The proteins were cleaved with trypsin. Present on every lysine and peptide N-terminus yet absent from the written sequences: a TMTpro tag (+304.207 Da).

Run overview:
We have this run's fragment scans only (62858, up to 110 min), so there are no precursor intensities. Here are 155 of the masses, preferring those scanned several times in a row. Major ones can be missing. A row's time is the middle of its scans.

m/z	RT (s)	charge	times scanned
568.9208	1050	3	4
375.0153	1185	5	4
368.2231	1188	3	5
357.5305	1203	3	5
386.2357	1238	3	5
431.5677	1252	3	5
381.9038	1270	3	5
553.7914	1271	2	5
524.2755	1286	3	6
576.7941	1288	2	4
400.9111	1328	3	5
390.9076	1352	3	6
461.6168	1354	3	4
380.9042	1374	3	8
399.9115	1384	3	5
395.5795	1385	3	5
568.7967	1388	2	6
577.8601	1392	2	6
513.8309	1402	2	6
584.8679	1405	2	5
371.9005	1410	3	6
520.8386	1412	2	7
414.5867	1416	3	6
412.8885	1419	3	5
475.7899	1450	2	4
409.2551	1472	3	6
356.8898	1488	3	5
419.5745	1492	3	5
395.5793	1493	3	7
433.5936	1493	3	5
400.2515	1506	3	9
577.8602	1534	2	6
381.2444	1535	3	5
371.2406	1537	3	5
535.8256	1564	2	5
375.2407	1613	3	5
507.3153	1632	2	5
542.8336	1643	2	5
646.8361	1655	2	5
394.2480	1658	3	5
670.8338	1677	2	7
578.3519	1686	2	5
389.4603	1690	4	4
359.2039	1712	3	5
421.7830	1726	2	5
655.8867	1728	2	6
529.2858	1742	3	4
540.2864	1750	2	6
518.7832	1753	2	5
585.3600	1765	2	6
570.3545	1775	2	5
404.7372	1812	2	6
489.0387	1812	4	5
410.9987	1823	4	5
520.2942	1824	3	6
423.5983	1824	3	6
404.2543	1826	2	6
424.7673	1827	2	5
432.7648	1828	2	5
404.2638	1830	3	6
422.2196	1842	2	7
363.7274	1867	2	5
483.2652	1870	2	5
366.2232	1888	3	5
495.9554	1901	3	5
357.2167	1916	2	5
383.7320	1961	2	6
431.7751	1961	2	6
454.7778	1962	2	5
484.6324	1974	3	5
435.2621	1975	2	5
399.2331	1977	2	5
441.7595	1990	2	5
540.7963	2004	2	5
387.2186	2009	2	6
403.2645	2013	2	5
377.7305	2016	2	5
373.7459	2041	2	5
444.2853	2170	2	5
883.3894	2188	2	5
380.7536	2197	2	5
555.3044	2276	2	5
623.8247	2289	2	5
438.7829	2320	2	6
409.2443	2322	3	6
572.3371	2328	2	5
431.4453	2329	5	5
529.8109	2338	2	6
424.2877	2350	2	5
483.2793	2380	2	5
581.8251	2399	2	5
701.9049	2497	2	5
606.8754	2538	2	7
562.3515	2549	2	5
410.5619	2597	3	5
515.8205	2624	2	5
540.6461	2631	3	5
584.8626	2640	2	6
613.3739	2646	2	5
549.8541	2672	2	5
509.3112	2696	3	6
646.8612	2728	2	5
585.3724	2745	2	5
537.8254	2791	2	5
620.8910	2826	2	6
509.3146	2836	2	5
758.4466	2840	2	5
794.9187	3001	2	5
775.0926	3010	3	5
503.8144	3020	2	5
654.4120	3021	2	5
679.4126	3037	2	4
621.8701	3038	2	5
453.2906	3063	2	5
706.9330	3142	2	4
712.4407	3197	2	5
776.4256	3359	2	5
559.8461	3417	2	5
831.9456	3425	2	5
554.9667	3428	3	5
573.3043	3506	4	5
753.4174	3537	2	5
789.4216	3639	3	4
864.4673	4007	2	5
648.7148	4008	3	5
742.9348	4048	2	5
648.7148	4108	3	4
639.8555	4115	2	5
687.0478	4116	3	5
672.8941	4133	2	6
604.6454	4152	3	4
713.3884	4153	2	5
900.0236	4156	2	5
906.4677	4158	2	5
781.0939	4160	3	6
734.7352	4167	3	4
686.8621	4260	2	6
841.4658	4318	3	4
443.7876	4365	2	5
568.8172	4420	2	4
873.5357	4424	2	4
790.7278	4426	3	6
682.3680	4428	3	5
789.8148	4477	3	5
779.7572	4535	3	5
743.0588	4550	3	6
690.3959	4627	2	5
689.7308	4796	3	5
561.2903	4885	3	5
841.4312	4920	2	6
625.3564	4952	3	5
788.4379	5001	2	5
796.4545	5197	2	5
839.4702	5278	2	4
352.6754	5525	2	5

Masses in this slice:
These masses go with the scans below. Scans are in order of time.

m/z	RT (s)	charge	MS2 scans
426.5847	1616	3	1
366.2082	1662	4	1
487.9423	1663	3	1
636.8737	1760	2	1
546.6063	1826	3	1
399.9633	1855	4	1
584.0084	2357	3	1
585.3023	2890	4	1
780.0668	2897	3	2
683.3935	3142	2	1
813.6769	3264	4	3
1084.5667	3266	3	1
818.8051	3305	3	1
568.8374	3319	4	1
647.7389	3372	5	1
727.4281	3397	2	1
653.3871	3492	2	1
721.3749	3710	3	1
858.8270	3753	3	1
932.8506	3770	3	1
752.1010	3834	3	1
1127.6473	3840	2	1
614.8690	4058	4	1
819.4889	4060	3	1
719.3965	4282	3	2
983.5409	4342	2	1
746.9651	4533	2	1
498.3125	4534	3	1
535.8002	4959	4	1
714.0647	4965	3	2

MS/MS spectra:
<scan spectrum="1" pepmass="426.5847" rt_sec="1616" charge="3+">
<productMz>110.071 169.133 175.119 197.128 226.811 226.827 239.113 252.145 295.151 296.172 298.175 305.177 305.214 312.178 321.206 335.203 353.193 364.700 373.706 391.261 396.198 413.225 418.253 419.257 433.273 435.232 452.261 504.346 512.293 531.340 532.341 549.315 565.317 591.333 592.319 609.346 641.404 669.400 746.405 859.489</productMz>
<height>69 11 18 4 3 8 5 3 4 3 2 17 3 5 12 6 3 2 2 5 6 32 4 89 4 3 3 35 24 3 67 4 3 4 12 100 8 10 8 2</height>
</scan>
Leading candidate: NIHPVTHR
Estimated confidence: almost certain, 99%
Close rivals: -
Annotated peaks:
609.346  y5
419.257  b1
110.071  imm(H)
532.341  b2
504.346  a2
413.225  y3
512.293  y4
175.119  y1
305.177  y5^2
592.319  y5-17
169.133  internal PV-28
669.400  b3
641.404  a3
746.405  y6
396.198  y3-17
335.203  b3^2
391.261  a1
239.113  internal TH
312.178  y2
295.151  y2-17
591.333  y5-18
197.128  internal PV
435.232  internal HPVT
296.172  y5-18^2
305.214  tag ion
298.175  internal PVT
364.700  y6-18^2
373.706  y6^2
859.489  y7

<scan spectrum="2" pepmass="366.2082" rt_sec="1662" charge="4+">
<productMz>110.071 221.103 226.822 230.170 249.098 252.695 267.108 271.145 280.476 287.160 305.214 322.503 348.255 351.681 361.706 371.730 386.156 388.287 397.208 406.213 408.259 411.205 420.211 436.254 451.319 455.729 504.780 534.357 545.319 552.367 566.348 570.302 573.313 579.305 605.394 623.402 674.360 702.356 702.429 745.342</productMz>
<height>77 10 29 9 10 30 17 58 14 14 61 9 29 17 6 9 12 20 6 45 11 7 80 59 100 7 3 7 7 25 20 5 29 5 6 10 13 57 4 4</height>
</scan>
Leading candidate: MHEHATK
Estimated confidence: almost certain, 99%
Close rivals: -
Annotated peaks:
451.319  y1
420.211  b4^2
110.071  imm(H)
305.214  tag ion
436.254  b1
702.356  b3
573.313  b2
552.367  y2
351.681  b3^2
267.108  internal HE
287.160  b2^2
280.476  b4^3
674.360  a3
408.259  a1
623.402  y3
249.098  internal HE-18
371.730  y4-18^2
411.205  b4-18^2
545.319  a2
455.729  b5^2
534.357  y2-18
605.394  y3-18
361.706  precursor-18^4
504.780  y6-18^2

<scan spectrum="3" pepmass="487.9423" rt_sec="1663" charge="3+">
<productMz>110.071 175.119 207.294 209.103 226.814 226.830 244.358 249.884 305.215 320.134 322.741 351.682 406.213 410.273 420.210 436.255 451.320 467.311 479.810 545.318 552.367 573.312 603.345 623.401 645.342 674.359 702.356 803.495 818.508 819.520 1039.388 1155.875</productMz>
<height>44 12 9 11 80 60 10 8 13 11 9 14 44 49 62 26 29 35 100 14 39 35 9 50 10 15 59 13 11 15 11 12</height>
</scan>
The same neutral mass as scan 2, in a different charge state and at about the same time. Recurring here: that scan's b1, b2, b3, b3^2, b4^2, y1, y2 and y3.
Leading candidate: MHEHATK
Estimated confidence: almost certain, 99%
Close rivals: -
Annotated peaks:
420.210  b4^2
702.356  b3
623.401  y3
110.071  imm(H)
552.367  y2
573.312  b2
451.320  y1
436.255  b1
674.359  a3
545.318  a2
351.682  b3^2
305.215  tag ion
209.103  internal HA

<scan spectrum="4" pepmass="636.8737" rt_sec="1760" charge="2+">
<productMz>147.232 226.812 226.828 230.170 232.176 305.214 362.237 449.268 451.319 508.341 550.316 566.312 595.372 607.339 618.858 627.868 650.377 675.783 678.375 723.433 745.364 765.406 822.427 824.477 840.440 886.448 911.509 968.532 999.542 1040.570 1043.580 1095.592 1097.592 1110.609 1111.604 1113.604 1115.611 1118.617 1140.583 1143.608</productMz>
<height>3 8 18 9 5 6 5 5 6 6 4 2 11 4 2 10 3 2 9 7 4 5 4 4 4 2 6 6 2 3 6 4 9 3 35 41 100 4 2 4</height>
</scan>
Leading candidate: GSTGASGK
Estimated confidence: almost certain, 99%
Close rivals: -
Annotated peaks:
595.372  y3
627.868  precursor-18^2
678.375  b5
723.433  y5
451.319  y1
508.341  y2
911.509  y7
305.214  tag ion
449.268  b2
362.237  b1
765.406  b6
822.427  b7
607.339  b4
550.316  b3
824.477  y6
650.377  a5

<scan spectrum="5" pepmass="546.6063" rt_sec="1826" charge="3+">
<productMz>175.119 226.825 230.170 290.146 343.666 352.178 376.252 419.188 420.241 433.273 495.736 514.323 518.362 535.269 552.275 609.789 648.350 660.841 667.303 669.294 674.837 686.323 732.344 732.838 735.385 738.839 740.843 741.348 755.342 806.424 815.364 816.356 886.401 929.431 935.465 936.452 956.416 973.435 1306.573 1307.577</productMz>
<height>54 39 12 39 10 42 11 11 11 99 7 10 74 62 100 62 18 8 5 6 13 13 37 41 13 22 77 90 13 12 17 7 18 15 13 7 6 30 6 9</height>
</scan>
Leading candidate: DDLSAEQREDR
Estimated confidence: almost certain, 99%
Close rivals: -
Annotated peaks:
552.275  y9^2
609.789  y10^2
535.269  b2
175.119  y1
352.178  y5^2
290.146  y2
732.344  b10^2
973.435  y8-17
648.350  b3
886.401  y7-17
815.364  y6-17
735.385  b4
686.323  y5-17
674.837  b9^2
935.465  b6
806.424  b5
420.241  b1
419.188  y3
343.666  y5-17^2
495.736  y8^2

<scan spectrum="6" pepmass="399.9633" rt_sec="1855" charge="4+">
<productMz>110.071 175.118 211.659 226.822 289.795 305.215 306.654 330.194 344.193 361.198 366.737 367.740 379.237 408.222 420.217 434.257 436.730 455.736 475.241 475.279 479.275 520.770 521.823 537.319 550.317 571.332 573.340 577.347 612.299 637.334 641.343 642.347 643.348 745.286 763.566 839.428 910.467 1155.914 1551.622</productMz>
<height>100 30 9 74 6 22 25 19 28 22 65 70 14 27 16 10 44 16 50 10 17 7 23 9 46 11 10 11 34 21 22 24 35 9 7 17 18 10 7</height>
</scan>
Leading candidate: STGHAGGIHNWR
Estimated confidence: almost certain, 99%
Close rivals: -
Annotated peaks:
110.071  imm(H)
475.241  y3
550.317  b3
436.730  b7^2
612.299  y4
175.118  y1
344.193  b4^2
408.222  b6^2
306.654  y4^2
305.215  tag ion
361.198  y2
910.467  y8
839.428  y7
455.736  y8^2
420.217  y7^2
475.279  b2-18

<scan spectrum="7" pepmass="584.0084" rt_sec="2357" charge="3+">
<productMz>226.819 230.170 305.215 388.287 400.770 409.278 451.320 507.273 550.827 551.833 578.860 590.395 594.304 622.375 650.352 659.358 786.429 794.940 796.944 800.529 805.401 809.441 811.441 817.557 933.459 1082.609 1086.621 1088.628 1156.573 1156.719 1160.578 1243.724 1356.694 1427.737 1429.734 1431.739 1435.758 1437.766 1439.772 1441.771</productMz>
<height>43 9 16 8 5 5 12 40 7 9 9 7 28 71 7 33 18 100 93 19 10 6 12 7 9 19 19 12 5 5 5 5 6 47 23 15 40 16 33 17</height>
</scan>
Leading candidate: SDSPNQPLRK
Estimated confidence: almost certain, 99%
Close rivals: -
Annotated peaks:
622.375  y8^2
507.273  b2
594.304  b3
800.529  y4-17
305.215  tag ion
451.320  y1
805.401  b5
578.860  y7^2
933.459  b6
650.352  b9^2
817.557  y4
590.395  y2-17
400.770  y4-17^2
1156.719  y7
409.278  y4^2

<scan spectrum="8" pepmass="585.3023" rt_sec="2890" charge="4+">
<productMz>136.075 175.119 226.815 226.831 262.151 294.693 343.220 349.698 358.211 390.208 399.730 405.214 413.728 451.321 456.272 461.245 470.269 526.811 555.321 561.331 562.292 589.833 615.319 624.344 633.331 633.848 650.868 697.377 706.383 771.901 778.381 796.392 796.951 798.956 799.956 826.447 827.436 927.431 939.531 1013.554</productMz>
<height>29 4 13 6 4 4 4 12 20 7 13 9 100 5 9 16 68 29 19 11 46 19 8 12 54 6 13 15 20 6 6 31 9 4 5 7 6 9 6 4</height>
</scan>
Leading candidate: AANHQIIGSSQMYATAQSR
Estimated confidence: almost certain, 99%
Close rivals: -
Annotated peaks:
413.728  b5^2
470.269  b6^2
633.331  y6
562.292  y5
796.392  y7
136.075  imm(Y)
526.811  b7^2
706.383  b11^2
589.833  b9-18^2
555.321  b8^2
461.245  y4
697.377  b11-18^2
349.698  b4^2
561.331  b3
405.214  b5-17^2
927.431  y8
615.319  y6-18
826.447  b5
390.208  y3
939.531  b6
771.901  b12^2
778.381  y7-18
175.119  y1
262.151  y2

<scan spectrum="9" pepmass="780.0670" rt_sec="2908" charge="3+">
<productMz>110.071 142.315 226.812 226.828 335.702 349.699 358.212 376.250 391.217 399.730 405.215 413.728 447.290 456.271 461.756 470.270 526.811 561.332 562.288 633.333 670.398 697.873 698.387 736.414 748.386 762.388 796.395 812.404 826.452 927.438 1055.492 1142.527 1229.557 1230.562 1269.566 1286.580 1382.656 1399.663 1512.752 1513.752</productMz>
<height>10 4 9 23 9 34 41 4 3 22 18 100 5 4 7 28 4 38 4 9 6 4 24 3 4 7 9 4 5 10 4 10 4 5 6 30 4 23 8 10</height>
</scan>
Same neutral mass as scan 8, at another charge and at about the same time. The peaks in common include scan 8's b4^2, b5, b5^2, b6^2, b7^2, y6, y7 and y8.
Leading candidate: AANHQIIGSSQMYATAQSR
Estimated confidence: almost certain, 99%
Close rivals: -
Annotated peaks:
413.728  b5^2
561.332  b3
349.699  b4^2
1286.580  y12
470.270  b6^2
698.387  b4
1399.663  y13
405.215  b5-17^2
110.071  imm(H)
1513.752  y14 M+1
927.438  y8
1142.527  y10
796.395  y7
633.333  y6
1512.752  y14
461.756  b6-17^2
670.398  a4
447.290  b2
1230.562  y11 M+1
826.452  b5
1055.492  y9
697.873  b11-17^2
376.250  b1
526.811  b7^2
1229.557  y11

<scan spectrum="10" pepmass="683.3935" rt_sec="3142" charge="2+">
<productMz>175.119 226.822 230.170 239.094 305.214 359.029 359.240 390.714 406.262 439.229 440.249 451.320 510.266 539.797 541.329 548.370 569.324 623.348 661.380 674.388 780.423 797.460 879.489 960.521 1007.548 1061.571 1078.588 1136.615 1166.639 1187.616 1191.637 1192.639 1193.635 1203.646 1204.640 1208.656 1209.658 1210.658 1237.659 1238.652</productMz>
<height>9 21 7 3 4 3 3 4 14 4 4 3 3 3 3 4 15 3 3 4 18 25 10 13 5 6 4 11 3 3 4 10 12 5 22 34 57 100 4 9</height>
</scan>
Leading candidate: TYPGGVQALR
Estimated confidence: almost certain, 99%
Close rivals: -
Annotated peaks:
797.460  y8
780.423  b5
569.324  b2
406.262  b1
960.521  y9
879.489  b6
175.119  y1
1007.548  b7
674.388  precursor-18^2
439.229  internal PGGVQ
305.214  tag ion
1078.588  b8
541.329  a2
510.266  internal PGGVQA
359.240  y3

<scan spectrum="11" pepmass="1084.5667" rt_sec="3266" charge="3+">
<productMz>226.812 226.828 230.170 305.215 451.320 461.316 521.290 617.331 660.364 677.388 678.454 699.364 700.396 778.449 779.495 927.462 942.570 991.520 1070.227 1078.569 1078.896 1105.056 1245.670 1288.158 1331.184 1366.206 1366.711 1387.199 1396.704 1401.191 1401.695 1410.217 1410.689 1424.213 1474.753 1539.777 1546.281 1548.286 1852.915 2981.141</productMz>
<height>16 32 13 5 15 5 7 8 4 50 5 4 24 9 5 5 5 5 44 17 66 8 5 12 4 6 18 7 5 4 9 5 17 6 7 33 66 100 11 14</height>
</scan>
Leading candidate: RTDAQNTAAYIGNGDRAETYTGGLK
Estimated confidence: highly likely, 90%
Close rivals: -
Annotated peaks:
1078.896  precursor-17^3
677.388  b3
700.396  y10^2
1078.569  precursor-18^3
451.320  y1
1288.158  y22^2
1852.915  b15
1401.695  b24^2 M+1
1105.056  b18^2
617.331  b9^2
1387.199  y24-18^2
305.215  tag ion
678.454  y4
1396.704  b10
461.316  b1
779.495  y5
942.570  y6
1401.191  b24^2
660.364  b3-17

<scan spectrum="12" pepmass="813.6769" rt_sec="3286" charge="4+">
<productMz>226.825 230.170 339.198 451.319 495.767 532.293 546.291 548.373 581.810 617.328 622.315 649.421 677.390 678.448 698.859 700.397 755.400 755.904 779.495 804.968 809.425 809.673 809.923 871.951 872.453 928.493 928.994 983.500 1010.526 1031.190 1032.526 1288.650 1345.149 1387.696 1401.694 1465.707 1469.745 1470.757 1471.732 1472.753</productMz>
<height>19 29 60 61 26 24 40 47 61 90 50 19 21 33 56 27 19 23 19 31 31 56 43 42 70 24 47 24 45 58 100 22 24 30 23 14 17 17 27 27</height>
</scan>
Same neutral mass as scan 11, in a different charge state and at about the same time. The peaks in common include scan 11's b3, b9^2, y1, y4, y5 and y10^2.
Leading candidate: RTDAQNTAAYIGNGDRAETYTGGLK
Estimated confidence: highly likely, 90%
Close rivals: -
Annotated peaks:
617.328  b9^2
872.453  y14^2 M+1
451.319  y1
581.810  b8^2
339.198  b3^2
698.859  b10^2
809.673  precursor-17^4 M+1
928.994  y15^2 M+1
809.923  precursor-17^4 M+2
871.951  y14^2
546.291  b7^2
678.448  y4
809.425  precursor-17^4
700.397  y10^2
495.767  b6^2
928.493  y15^2
755.904  b11^2 M+1
677.390  b3
755.400  b11^2
779.495  y5

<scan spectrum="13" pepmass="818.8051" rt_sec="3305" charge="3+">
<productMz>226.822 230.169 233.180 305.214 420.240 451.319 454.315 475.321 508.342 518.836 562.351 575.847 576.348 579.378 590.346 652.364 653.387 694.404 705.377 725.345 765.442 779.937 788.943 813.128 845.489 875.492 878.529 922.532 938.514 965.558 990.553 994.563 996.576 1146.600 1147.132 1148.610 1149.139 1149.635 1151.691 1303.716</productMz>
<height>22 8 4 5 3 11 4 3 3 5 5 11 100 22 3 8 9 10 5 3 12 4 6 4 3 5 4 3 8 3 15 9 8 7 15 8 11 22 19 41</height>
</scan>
Leading candidate: GIKEDPGPSSLADQK
Estimated confidence: almost certain, 99%
Close rivals: -
Annotated peaks:
576.348  b5^2
1303.716  y10
579.378  y2
1149.635  y8
1151.691  b5
990.553  y13^2
765.442  y4
451.319  y1
694.404  y3
653.387  b7^2
938.514  b13^2
652.364  y10^2
788.943  b10^2
562.351  y2-17
305.214  tag ion
518.836  b4^2
779.937  b10-18^2
878.529  y5
813.128  precursor-17^3
454.315  b3^2
965.558  y6
845.489  b11^2
475.321  b2

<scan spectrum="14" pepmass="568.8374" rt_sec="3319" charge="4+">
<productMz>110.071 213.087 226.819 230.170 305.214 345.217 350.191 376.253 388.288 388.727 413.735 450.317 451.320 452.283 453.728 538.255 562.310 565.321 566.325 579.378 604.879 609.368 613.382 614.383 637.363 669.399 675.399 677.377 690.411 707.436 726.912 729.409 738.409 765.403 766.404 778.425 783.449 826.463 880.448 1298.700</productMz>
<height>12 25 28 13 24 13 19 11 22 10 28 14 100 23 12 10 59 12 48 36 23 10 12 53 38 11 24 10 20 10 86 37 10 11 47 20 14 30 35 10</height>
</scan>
Leading candidate: AEGITKEDLQQK
Estimated confidence: almost certain, 99%
Close rivals: -
Annotated peaks:
451.320  y1
726.912  b8^2
562.310  b3
579.378  y2
675.399  b4
305.214  tag ion
604.879  b6^2
690.411  y3-17
778.425  internal TKED
783.449  b9^2
376.253  b1
669.399  b7^2
707.436  y3
677.377  internal KED

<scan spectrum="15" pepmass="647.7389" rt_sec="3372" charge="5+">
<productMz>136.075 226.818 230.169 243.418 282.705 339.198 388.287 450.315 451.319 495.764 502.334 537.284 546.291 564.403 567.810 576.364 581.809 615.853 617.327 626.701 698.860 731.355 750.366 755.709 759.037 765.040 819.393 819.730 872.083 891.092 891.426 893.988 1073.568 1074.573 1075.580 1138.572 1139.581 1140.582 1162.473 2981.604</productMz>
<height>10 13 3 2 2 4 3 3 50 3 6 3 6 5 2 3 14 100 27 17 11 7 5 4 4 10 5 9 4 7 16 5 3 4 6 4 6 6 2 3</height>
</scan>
Against scan 12, the neutral mass is about 17.02 Da lighter. Shared peaks include that scan's b3^2, b6^2, b7^2, b8^2, b9^2, b10^2 and y1.
Leading candidate: RTDAQNTAAYIGN[Ammonia-loss]GDRAETYTGGLK
Estimated confidence: about even, 60%
Close rivals: -
Annotated peaks:
451.319  y1
617.327  b9^2
891.426  b23^3 M+1
581.809  b8^2
698.860  b10^2
765.040  b19^3
136.075  imm(Y)
819.730  b20^3 M+1
891.092  b23^3
731.355  b18^3
546.291  b7^2
564.403  y2
819.393  b20^3
872.083  b22^3
339.198  b3^2
537.284  b7-18^2
495.764  b6^2
1073.568  b7-18
282.705  y2^2

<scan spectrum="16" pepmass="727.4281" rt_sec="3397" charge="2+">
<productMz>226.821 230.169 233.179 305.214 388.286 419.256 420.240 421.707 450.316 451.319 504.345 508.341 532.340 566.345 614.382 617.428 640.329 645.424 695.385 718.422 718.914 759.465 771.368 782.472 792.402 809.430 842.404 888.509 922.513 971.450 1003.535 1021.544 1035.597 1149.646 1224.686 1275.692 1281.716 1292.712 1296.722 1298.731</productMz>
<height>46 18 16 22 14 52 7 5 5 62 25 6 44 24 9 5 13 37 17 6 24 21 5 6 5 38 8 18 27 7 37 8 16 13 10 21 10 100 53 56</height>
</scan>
Leading candidate: NLLNEDK
Estimated confidence: almost certain, 99%
Close rivals: -
Annotated peaks:
451.319  y1
419.256  b1
532.340  b2
809.430  y4
1003.535  b6
645.424  b3
922.513  y5
504.345  a2
566.345  y2
718.914  precursor-17^2
305.214  tag ion
759.465  b4
888.509  b5
695.385  y3
1035.597  y6
718.422  precursor-18^2
617.428  a3
792.402  y4-17
Probable second peptide in the scan: STM[Oxidation]MAEVTDNPAYK (3+, m/z 728.04): y2 614.382, b3 640.329, b4 771.368, y4 782.472, b5 842.404, b6 971.450

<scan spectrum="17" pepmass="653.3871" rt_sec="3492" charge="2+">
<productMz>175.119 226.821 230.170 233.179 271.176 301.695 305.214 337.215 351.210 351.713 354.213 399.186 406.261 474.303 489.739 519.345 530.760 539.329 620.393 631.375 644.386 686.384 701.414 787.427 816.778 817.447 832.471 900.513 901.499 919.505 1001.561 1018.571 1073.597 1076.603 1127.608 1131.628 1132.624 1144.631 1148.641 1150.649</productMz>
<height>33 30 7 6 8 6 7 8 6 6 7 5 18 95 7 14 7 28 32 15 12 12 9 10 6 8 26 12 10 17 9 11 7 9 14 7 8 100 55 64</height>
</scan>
Leading candidate: TITPDSVIR
Estimated confidence: almost certain, 99%
Close rivals: -
Annotated peaks:
474.303  y4
175.119  y1
620.393  b3
832.471  b5
406.261  b1
919.505  b6
519.345  b2
644.386  precursor-18^2
900.513  y8
686.384  y6
1018.571  b7
787.427  y7
901.499  b6-18
271.176  y2-17
305.214  tag ion
399.186  internal PDSV

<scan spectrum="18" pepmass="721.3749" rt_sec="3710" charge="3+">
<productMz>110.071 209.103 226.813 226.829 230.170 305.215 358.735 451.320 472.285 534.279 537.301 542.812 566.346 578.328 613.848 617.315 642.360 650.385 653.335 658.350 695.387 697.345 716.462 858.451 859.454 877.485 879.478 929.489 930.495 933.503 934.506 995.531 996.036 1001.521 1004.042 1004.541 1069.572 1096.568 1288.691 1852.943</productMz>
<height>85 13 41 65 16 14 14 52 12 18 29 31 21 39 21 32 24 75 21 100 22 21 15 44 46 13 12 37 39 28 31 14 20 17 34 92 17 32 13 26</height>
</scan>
Leading candidate: MTLPEGYHAYEDK
Estimated confidence: almost certain, 99%
Close rivals: -
Annotated peaks:
110.071  imm(H)
650.385  b3
451.320  y1
859.454  y4 M+1
858.451  y4
930.495  y5 M+1
929.489  y5
1096.568  b7
617.315  b8^2
934.506  b6 M+1
537.301  b2
933.503  b6
695.387  y3
566.346  y2
305.215  tag ion

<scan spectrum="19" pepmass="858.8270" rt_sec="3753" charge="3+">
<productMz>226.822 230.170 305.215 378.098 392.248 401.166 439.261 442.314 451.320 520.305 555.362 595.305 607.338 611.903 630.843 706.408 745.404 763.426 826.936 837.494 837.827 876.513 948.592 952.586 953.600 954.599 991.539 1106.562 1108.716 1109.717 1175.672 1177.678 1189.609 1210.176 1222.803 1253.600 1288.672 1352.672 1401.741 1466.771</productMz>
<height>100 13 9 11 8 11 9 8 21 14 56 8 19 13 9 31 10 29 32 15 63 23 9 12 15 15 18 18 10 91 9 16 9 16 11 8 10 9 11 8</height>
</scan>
Leading candidate: SGASVGIDDM[Oxidation]VIPEKK
Estimated confidence: almost certain, 99%
Close rivals: -
Annotated peaks:
1109.717  y4
555.362  y4^2
706.408  b5
763.426  b6
876.513  b7
451.320  y1
607.338  b4
1106.562  b9
991.539  b8
837.494  precursor-64^3
520.305  b3
611.903  y5^2
401.166  internal GIDD
1222.803  y5
378.098  internal DDM[Oxidation]
1288.672  b11-64
305.215  tag ion
1352.672  b11
1189.609  b10-64
1253.600  b10
442.314  y2^2
392.248  b1

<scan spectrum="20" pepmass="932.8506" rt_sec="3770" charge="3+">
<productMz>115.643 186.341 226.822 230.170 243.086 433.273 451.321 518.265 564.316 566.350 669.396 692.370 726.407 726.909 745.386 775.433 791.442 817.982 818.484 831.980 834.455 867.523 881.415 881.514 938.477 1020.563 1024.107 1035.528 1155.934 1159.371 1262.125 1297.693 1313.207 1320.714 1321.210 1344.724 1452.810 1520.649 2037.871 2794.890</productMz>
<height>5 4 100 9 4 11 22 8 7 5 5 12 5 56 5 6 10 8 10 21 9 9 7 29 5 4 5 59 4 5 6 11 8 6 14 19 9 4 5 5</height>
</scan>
Leading candidate: QMQVGGKDPLVPEENDK
Estimated confidence: almost certain, 99%
Close rivals: -
Annotated peaks:
1035.528  y6
726.909  b8^2
881.514  b11^2
451.321  y1
831.980  b10^2
1344.724  y9
692.370  b3
433.273  b1
791.442  b4
1452.810  b8
518.265  y6^2
564.316  b2
775.433  b9^2
566.350  y2
938.477  y5
669.396  b7^2

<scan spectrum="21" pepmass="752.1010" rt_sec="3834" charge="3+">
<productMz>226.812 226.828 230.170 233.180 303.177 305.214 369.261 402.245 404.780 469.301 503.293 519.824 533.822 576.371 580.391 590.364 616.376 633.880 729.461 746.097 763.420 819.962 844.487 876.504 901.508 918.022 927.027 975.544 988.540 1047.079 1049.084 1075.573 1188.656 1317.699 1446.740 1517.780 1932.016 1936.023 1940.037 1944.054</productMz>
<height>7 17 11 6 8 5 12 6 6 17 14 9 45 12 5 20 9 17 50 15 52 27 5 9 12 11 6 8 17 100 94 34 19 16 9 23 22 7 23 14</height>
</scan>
Leading candidate: KAEEISSGDLITVAGR
Estimated confidence: almost certain, 99%
Close rivals: -
Annotated peaks:
763.420  b9^2
729.461  y7
533.822  b4^2
1075.573  y11
819.962  b10^2
1517.780  y15
590.364  b5^2
1188.656  y12
469.301  b3^2
633.880  b6^2
988.540  y10
1317.699  y13
746.097  precursor-18^3
503.293  y5
369.261  b1^2
901.508  y9
918.022  b12-18^2
1446.740  y14
876.504  b11^2
616.376  y6
303.177  y3
404.780  b2^2
402.245  y4
927.027  b12^2
844.487  y8
305.214  tag ion

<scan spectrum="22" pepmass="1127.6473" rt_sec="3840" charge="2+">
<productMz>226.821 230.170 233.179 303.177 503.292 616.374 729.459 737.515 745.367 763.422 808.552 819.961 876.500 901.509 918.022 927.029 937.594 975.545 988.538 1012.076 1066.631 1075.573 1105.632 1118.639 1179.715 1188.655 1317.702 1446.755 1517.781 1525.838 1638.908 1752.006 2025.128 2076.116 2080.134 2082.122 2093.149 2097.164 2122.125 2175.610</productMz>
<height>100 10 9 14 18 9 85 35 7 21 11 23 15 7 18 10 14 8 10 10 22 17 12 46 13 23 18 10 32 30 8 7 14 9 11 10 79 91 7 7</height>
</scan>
The same neutral mass as scan 21, at another charge and at about the same time. Shared peaks include that scan's y7, y9, y10, y11, y12, y13, y14 and y15.
Leading candidate: KAEEISSGDLITVAGR
Estimated confidence: almost certain, 99%
Close rivals: -
Annotated peaks:
729.459  y7
1118.639  precursor-18^2
737.515  b1
1517.781  y15
1525.838  b9
819.961  b10^2
1188.655  y12
1066.631  b4
763.422  b9^2
918.022  b12-18^2
1317.702  y13
503.292  y5
1075.573  y11
876.500  b11^2
937.594  b3
303.177  y3
1179.715  b5
808.552  b2
1446.755  y14
988.538  y10
927.029  b12^2
1012.076  b14^2
616.374  y6
1638.908  b10
1752.006  b11
901.509  y9

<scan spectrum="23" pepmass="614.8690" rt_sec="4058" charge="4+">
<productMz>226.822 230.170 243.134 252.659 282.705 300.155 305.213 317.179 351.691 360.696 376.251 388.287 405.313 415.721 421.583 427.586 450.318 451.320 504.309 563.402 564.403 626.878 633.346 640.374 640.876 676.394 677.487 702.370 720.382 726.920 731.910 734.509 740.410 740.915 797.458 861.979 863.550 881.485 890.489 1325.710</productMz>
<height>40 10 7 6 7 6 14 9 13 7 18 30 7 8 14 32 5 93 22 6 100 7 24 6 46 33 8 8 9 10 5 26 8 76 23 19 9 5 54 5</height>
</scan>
Leading candidate: AQESQKAELEGIIK
Estimated confidence: almost certain, 99%
Close rivals: -
Annotated peaks:
564.403  y2
451.320  y1
740.915  b8^2
890.489  b11^2
640.876  b6^2
676.394  b7^2
734.509  y4
633.346  b3
797.458  b9^2
504.309  b2
861.979  b10^2
376.251  b1
305.213  tag ion
720.382  b4
863.550  y5
677.487  y3
702.370  b4-18
243.134  internal EL
282.705  y2^2
300.155  internal LEG
881.485  b11-18^2
731.910  b8-18^2

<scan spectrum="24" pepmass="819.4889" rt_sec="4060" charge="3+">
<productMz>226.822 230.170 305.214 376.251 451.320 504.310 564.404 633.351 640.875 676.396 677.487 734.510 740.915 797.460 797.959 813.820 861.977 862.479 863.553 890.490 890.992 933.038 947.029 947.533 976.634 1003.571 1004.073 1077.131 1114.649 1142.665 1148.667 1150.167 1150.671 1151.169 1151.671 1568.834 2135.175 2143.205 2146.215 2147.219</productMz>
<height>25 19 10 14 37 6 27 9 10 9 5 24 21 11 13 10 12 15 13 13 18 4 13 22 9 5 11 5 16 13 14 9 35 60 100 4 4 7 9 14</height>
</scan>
The same neutral mass as scan 23, in a different charge state and at about the same time. Shared peaks include that scan's b9^2, b10^2, b11^2, y1, y2, y3, y4 and y5.
Leading candidate: AQESQKAELEGIIK
Estimated confidence: almost certain, 99%
Close rivals: -
Annotated peaks:
451.320  y1
564.404  y2
734.510  y4
947.533  b12^2 M+1
740.915  b8^2
890.992  b11^2 M+1
862.479  b10^2 M+1
376.251  b1
863.553  y5
947.029  b12^2
797.959  b9^2 M+1
890.490  b11^2
861.977  b10^2
1004.073  b13^2 M+1
797.460  b9^2
813.820  precursor-17^3
640.875  b6^2
305.214  tag ion
633.351  b3
676.396  b7^2
976.634  y6
504.310  b2
1003.571  b13^2
677.487  y3

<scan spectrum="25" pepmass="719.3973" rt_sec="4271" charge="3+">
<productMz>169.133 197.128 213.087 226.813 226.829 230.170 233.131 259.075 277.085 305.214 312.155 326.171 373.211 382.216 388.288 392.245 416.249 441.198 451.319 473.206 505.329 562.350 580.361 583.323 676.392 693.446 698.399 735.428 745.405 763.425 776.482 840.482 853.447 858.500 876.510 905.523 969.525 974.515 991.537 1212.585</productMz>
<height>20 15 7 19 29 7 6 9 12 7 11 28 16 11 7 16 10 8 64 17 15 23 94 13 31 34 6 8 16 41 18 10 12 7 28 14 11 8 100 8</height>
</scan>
Leading candidate: SLGNSIDPVEM[Oxidation]IEK
Estimated confidence: almost certain, 99%
Close rivals: -
Annotated peaks:
991.537  b7
580.361  y2
451.319  y1
763.425  b5
693.446  y3
676.392  b4
326.171  internal IDP
876.510  b6
562.350  b3
169.133  internal PV-28
776.482  y4-64
473.206  internal PVEM[Oxidation]
392.245  b1
505.329  b2
197.128  internal PV
905.523  y5-64
583.323  y7^2
277.085  internal EM[Oxidation]
969.525  y5
312.155  internal DPV
840.482  y4
259.075  internal EM[Oxidation]-18
441.198  internal DPVE
974.515  b7-17
735.428  a5
213.087  internal DP
305.214  tag ion
858.500  b6-18

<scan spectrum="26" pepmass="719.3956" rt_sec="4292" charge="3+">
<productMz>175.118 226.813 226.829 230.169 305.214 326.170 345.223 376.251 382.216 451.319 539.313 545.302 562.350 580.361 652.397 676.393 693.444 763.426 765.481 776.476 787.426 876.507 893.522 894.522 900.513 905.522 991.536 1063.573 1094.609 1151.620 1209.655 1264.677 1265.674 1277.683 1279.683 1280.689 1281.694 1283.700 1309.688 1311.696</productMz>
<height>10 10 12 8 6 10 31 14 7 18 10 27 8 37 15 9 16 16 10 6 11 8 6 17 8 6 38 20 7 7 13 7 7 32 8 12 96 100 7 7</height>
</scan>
Same precursor as scan 25 and at about the same time. Recurring here: scan 25's b3, b4, b5, b6, b7, y1, y2 and y3.
Leading candidate: SLGNSIDPVEM[Oxidation]IEK
Estimated confidence: almost certain, 99%
Close rivals: -
Annotated peaks:
991.536  b7
580.361  y2
451.319  y1
693.444  y3
763.426  b5
326.170  internal IDP
676.393  b4
876.507  b6
562.350  b3
776.476  y4-64
305.214  tag ion
905.522  y5-64
Probable second peptide in the scan: AYILEAEGIR (2+, m/z 719.91): y1 175.118, y3 345.223, b2 539.313, y5 545.302, b3 652.397, b4 765.481, y7 787.426, b5 894.522, y8 900.513, y9 1063.573, b7 1094.609, b8 1151.620

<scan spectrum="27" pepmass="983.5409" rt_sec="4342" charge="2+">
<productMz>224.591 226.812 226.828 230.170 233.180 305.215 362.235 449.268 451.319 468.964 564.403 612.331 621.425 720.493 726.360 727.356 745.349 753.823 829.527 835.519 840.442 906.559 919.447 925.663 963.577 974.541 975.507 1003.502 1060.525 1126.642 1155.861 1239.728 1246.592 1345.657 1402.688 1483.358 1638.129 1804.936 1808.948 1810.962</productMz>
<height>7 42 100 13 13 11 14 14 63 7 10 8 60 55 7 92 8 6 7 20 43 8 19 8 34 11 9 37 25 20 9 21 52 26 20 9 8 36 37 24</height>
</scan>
Leading candidate: GSYDLYGADVGLK
Estimated confidence: almost certain, 99%
Close rivals: -
Annotated peaks:
727.356  b4
451.319  y1
621.425  y3
720.493  y4
1246.592  b9
840.442  b5
1003.502  b6
963.577  y7
1345.657  b10
1060.525  b7
1239.728  y9
1126.642  y8
835.519  y5
1402.688  b11
449.268  b2
362.235  b1
974.541  precursor-18^2
305.215  tag ion
564.403  y2
975.507  a6
906.559  y6
612.331  b3

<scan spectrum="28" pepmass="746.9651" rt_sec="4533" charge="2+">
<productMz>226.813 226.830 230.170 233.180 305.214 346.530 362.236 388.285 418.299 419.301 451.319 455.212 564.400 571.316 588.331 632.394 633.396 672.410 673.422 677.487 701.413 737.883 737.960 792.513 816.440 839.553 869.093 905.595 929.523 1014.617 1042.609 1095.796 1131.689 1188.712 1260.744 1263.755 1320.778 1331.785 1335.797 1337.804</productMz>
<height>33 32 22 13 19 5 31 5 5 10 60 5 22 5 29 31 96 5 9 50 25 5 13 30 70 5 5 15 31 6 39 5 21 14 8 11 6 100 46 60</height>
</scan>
Leading candidate: GPEIDLLK
Estimated confidence: almost certain, 99%
Close rivals: -
Annotated peaks:
816.440  b5
451.319  y1
677.487  y3
1042.609  b7
929.523  b6
362.236  b1
792.513  y4
588.331  b3
701.413  b4
564.400  y2
1131.689  y7
305.214  tag ion
905.595  y5
737.960  precursor-18^2
673.422  a4
1014.617  a7
455.212  internal PEID

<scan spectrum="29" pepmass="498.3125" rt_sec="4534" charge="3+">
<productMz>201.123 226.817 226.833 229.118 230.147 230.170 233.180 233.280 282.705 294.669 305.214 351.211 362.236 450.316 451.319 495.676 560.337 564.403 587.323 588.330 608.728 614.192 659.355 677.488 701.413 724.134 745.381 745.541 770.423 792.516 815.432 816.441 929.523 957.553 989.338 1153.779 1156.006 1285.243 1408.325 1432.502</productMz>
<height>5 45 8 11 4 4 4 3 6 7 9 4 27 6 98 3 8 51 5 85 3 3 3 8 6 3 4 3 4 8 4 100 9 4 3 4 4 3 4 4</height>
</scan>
The same neutral mass as scan 28, in a different charge state and at about the same time. Recurring here: that scan's b3, b4, b5, b6, y1, y2, y3 and y4.
Leading candidate: GPEIDLLK
Estimated confidence: almost certain, 99%
Close rivals: -
Annotated peaks:
816.441  b5
451.319  y1
588.330  b3
564.403  y2
362.236  b1
229.118  internal ID
929.523  b6
305.214  tag ion
677.488  y3
560.337  a3
792.516  y4
701.413  b4
282.705  y2^2
201.123  internal ID-28

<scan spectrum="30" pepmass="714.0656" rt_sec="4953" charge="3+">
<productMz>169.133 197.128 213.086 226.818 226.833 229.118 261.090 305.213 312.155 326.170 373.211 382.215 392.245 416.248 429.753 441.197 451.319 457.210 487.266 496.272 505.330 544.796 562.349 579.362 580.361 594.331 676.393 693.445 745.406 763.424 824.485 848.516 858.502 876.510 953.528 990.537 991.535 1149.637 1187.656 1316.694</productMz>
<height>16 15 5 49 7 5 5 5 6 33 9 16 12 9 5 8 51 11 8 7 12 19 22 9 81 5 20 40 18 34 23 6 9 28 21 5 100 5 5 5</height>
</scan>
Against scan 26, the neutral mass is about 15.99 Da lighter. Recurring here: scan 26's b3, b4, b5, b6, b7, y1, y2 and y3.
Leading candidate: SLGNSIDPVEMIEK
Estimated confidence: almost certain, 99%
Close rivals: -
Annotated peaks:
991.535  b7
580.361  y2
451.319  y1
693.445  y3
763.424  b5
326.170  internal IDP
876.510  b6
824.485  y4
562.349  b3
953.528  y5
676.393  b4
169.133  internal PV-28
197.128  internal PV
505.330  b2
392.245  b1
457.210  internal PVEM
858.502  b6-18
441.197  internal DPVE
312.155  internal DPV
848.516  a6
1316.694  b10
229.118  internal ID
1187.656  b9
213.086  internal DP
261.090  internal EM
305.213  tag ion
1149.637  y7

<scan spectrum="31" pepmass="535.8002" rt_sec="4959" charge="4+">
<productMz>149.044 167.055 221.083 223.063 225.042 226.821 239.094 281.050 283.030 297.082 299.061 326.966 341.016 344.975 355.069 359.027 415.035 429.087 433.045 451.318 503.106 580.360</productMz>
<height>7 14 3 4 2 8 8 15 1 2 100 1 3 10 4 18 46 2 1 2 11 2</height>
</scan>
Leading candidate: SLGNSIDPVEMIEK
Estimated confidence: about even, 60%
Close rivals: -
Annotated peaks:
451.318  y1
580.360  y2

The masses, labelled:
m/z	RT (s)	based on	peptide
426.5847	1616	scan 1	NIHPVTHR
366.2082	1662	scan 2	MHEHATK
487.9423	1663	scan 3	MHEHATK
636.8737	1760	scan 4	GSTGASGK
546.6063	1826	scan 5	DDLSAEQREDR
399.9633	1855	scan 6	STGHAGGIHNWR
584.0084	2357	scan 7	SDSPNQPLRK
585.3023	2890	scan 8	AANHQIIGSSQMYATAQSR
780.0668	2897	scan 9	AANHQIIGSSQMYATAQSR
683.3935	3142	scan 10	TYPGGVQALR
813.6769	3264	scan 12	RTDAQNTAAYIGNGDRAETYTGGLK
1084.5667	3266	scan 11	RTDAQNTAAYIGNGDRAETYTGGLK
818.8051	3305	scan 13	GIKEDPGPSSLADQK
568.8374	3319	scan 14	AEGITKEDLQQK
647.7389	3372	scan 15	RTDAQNTAAYIGN[Ammonia-loss]GDRAETYTGGLK (uncertain)
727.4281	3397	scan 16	NLLNEDK
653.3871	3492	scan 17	TITPDSVIR
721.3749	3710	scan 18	MTLPEGYHAYEDK
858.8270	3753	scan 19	SGASVGIDDM[Oxidation]VIPEKK
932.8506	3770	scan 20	QMQVGGKDPLVPEENDK
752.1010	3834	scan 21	KAEEISSGDLITVAGR
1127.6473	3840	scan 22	KAEEISSGDLITVAGR
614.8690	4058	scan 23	AQESQKAELEGIIK
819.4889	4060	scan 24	AQESQKAELEGIIK
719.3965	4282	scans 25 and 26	SLGNSIDPVEM[Oxidation]IEK
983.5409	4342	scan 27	GSYDLYGADVGLK
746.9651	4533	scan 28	GPEIDLLK
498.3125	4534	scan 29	GPEIDLLK
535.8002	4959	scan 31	SLGNSIDPVEMIEK (uncertain)
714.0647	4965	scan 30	SLGNSIDPVEMIEK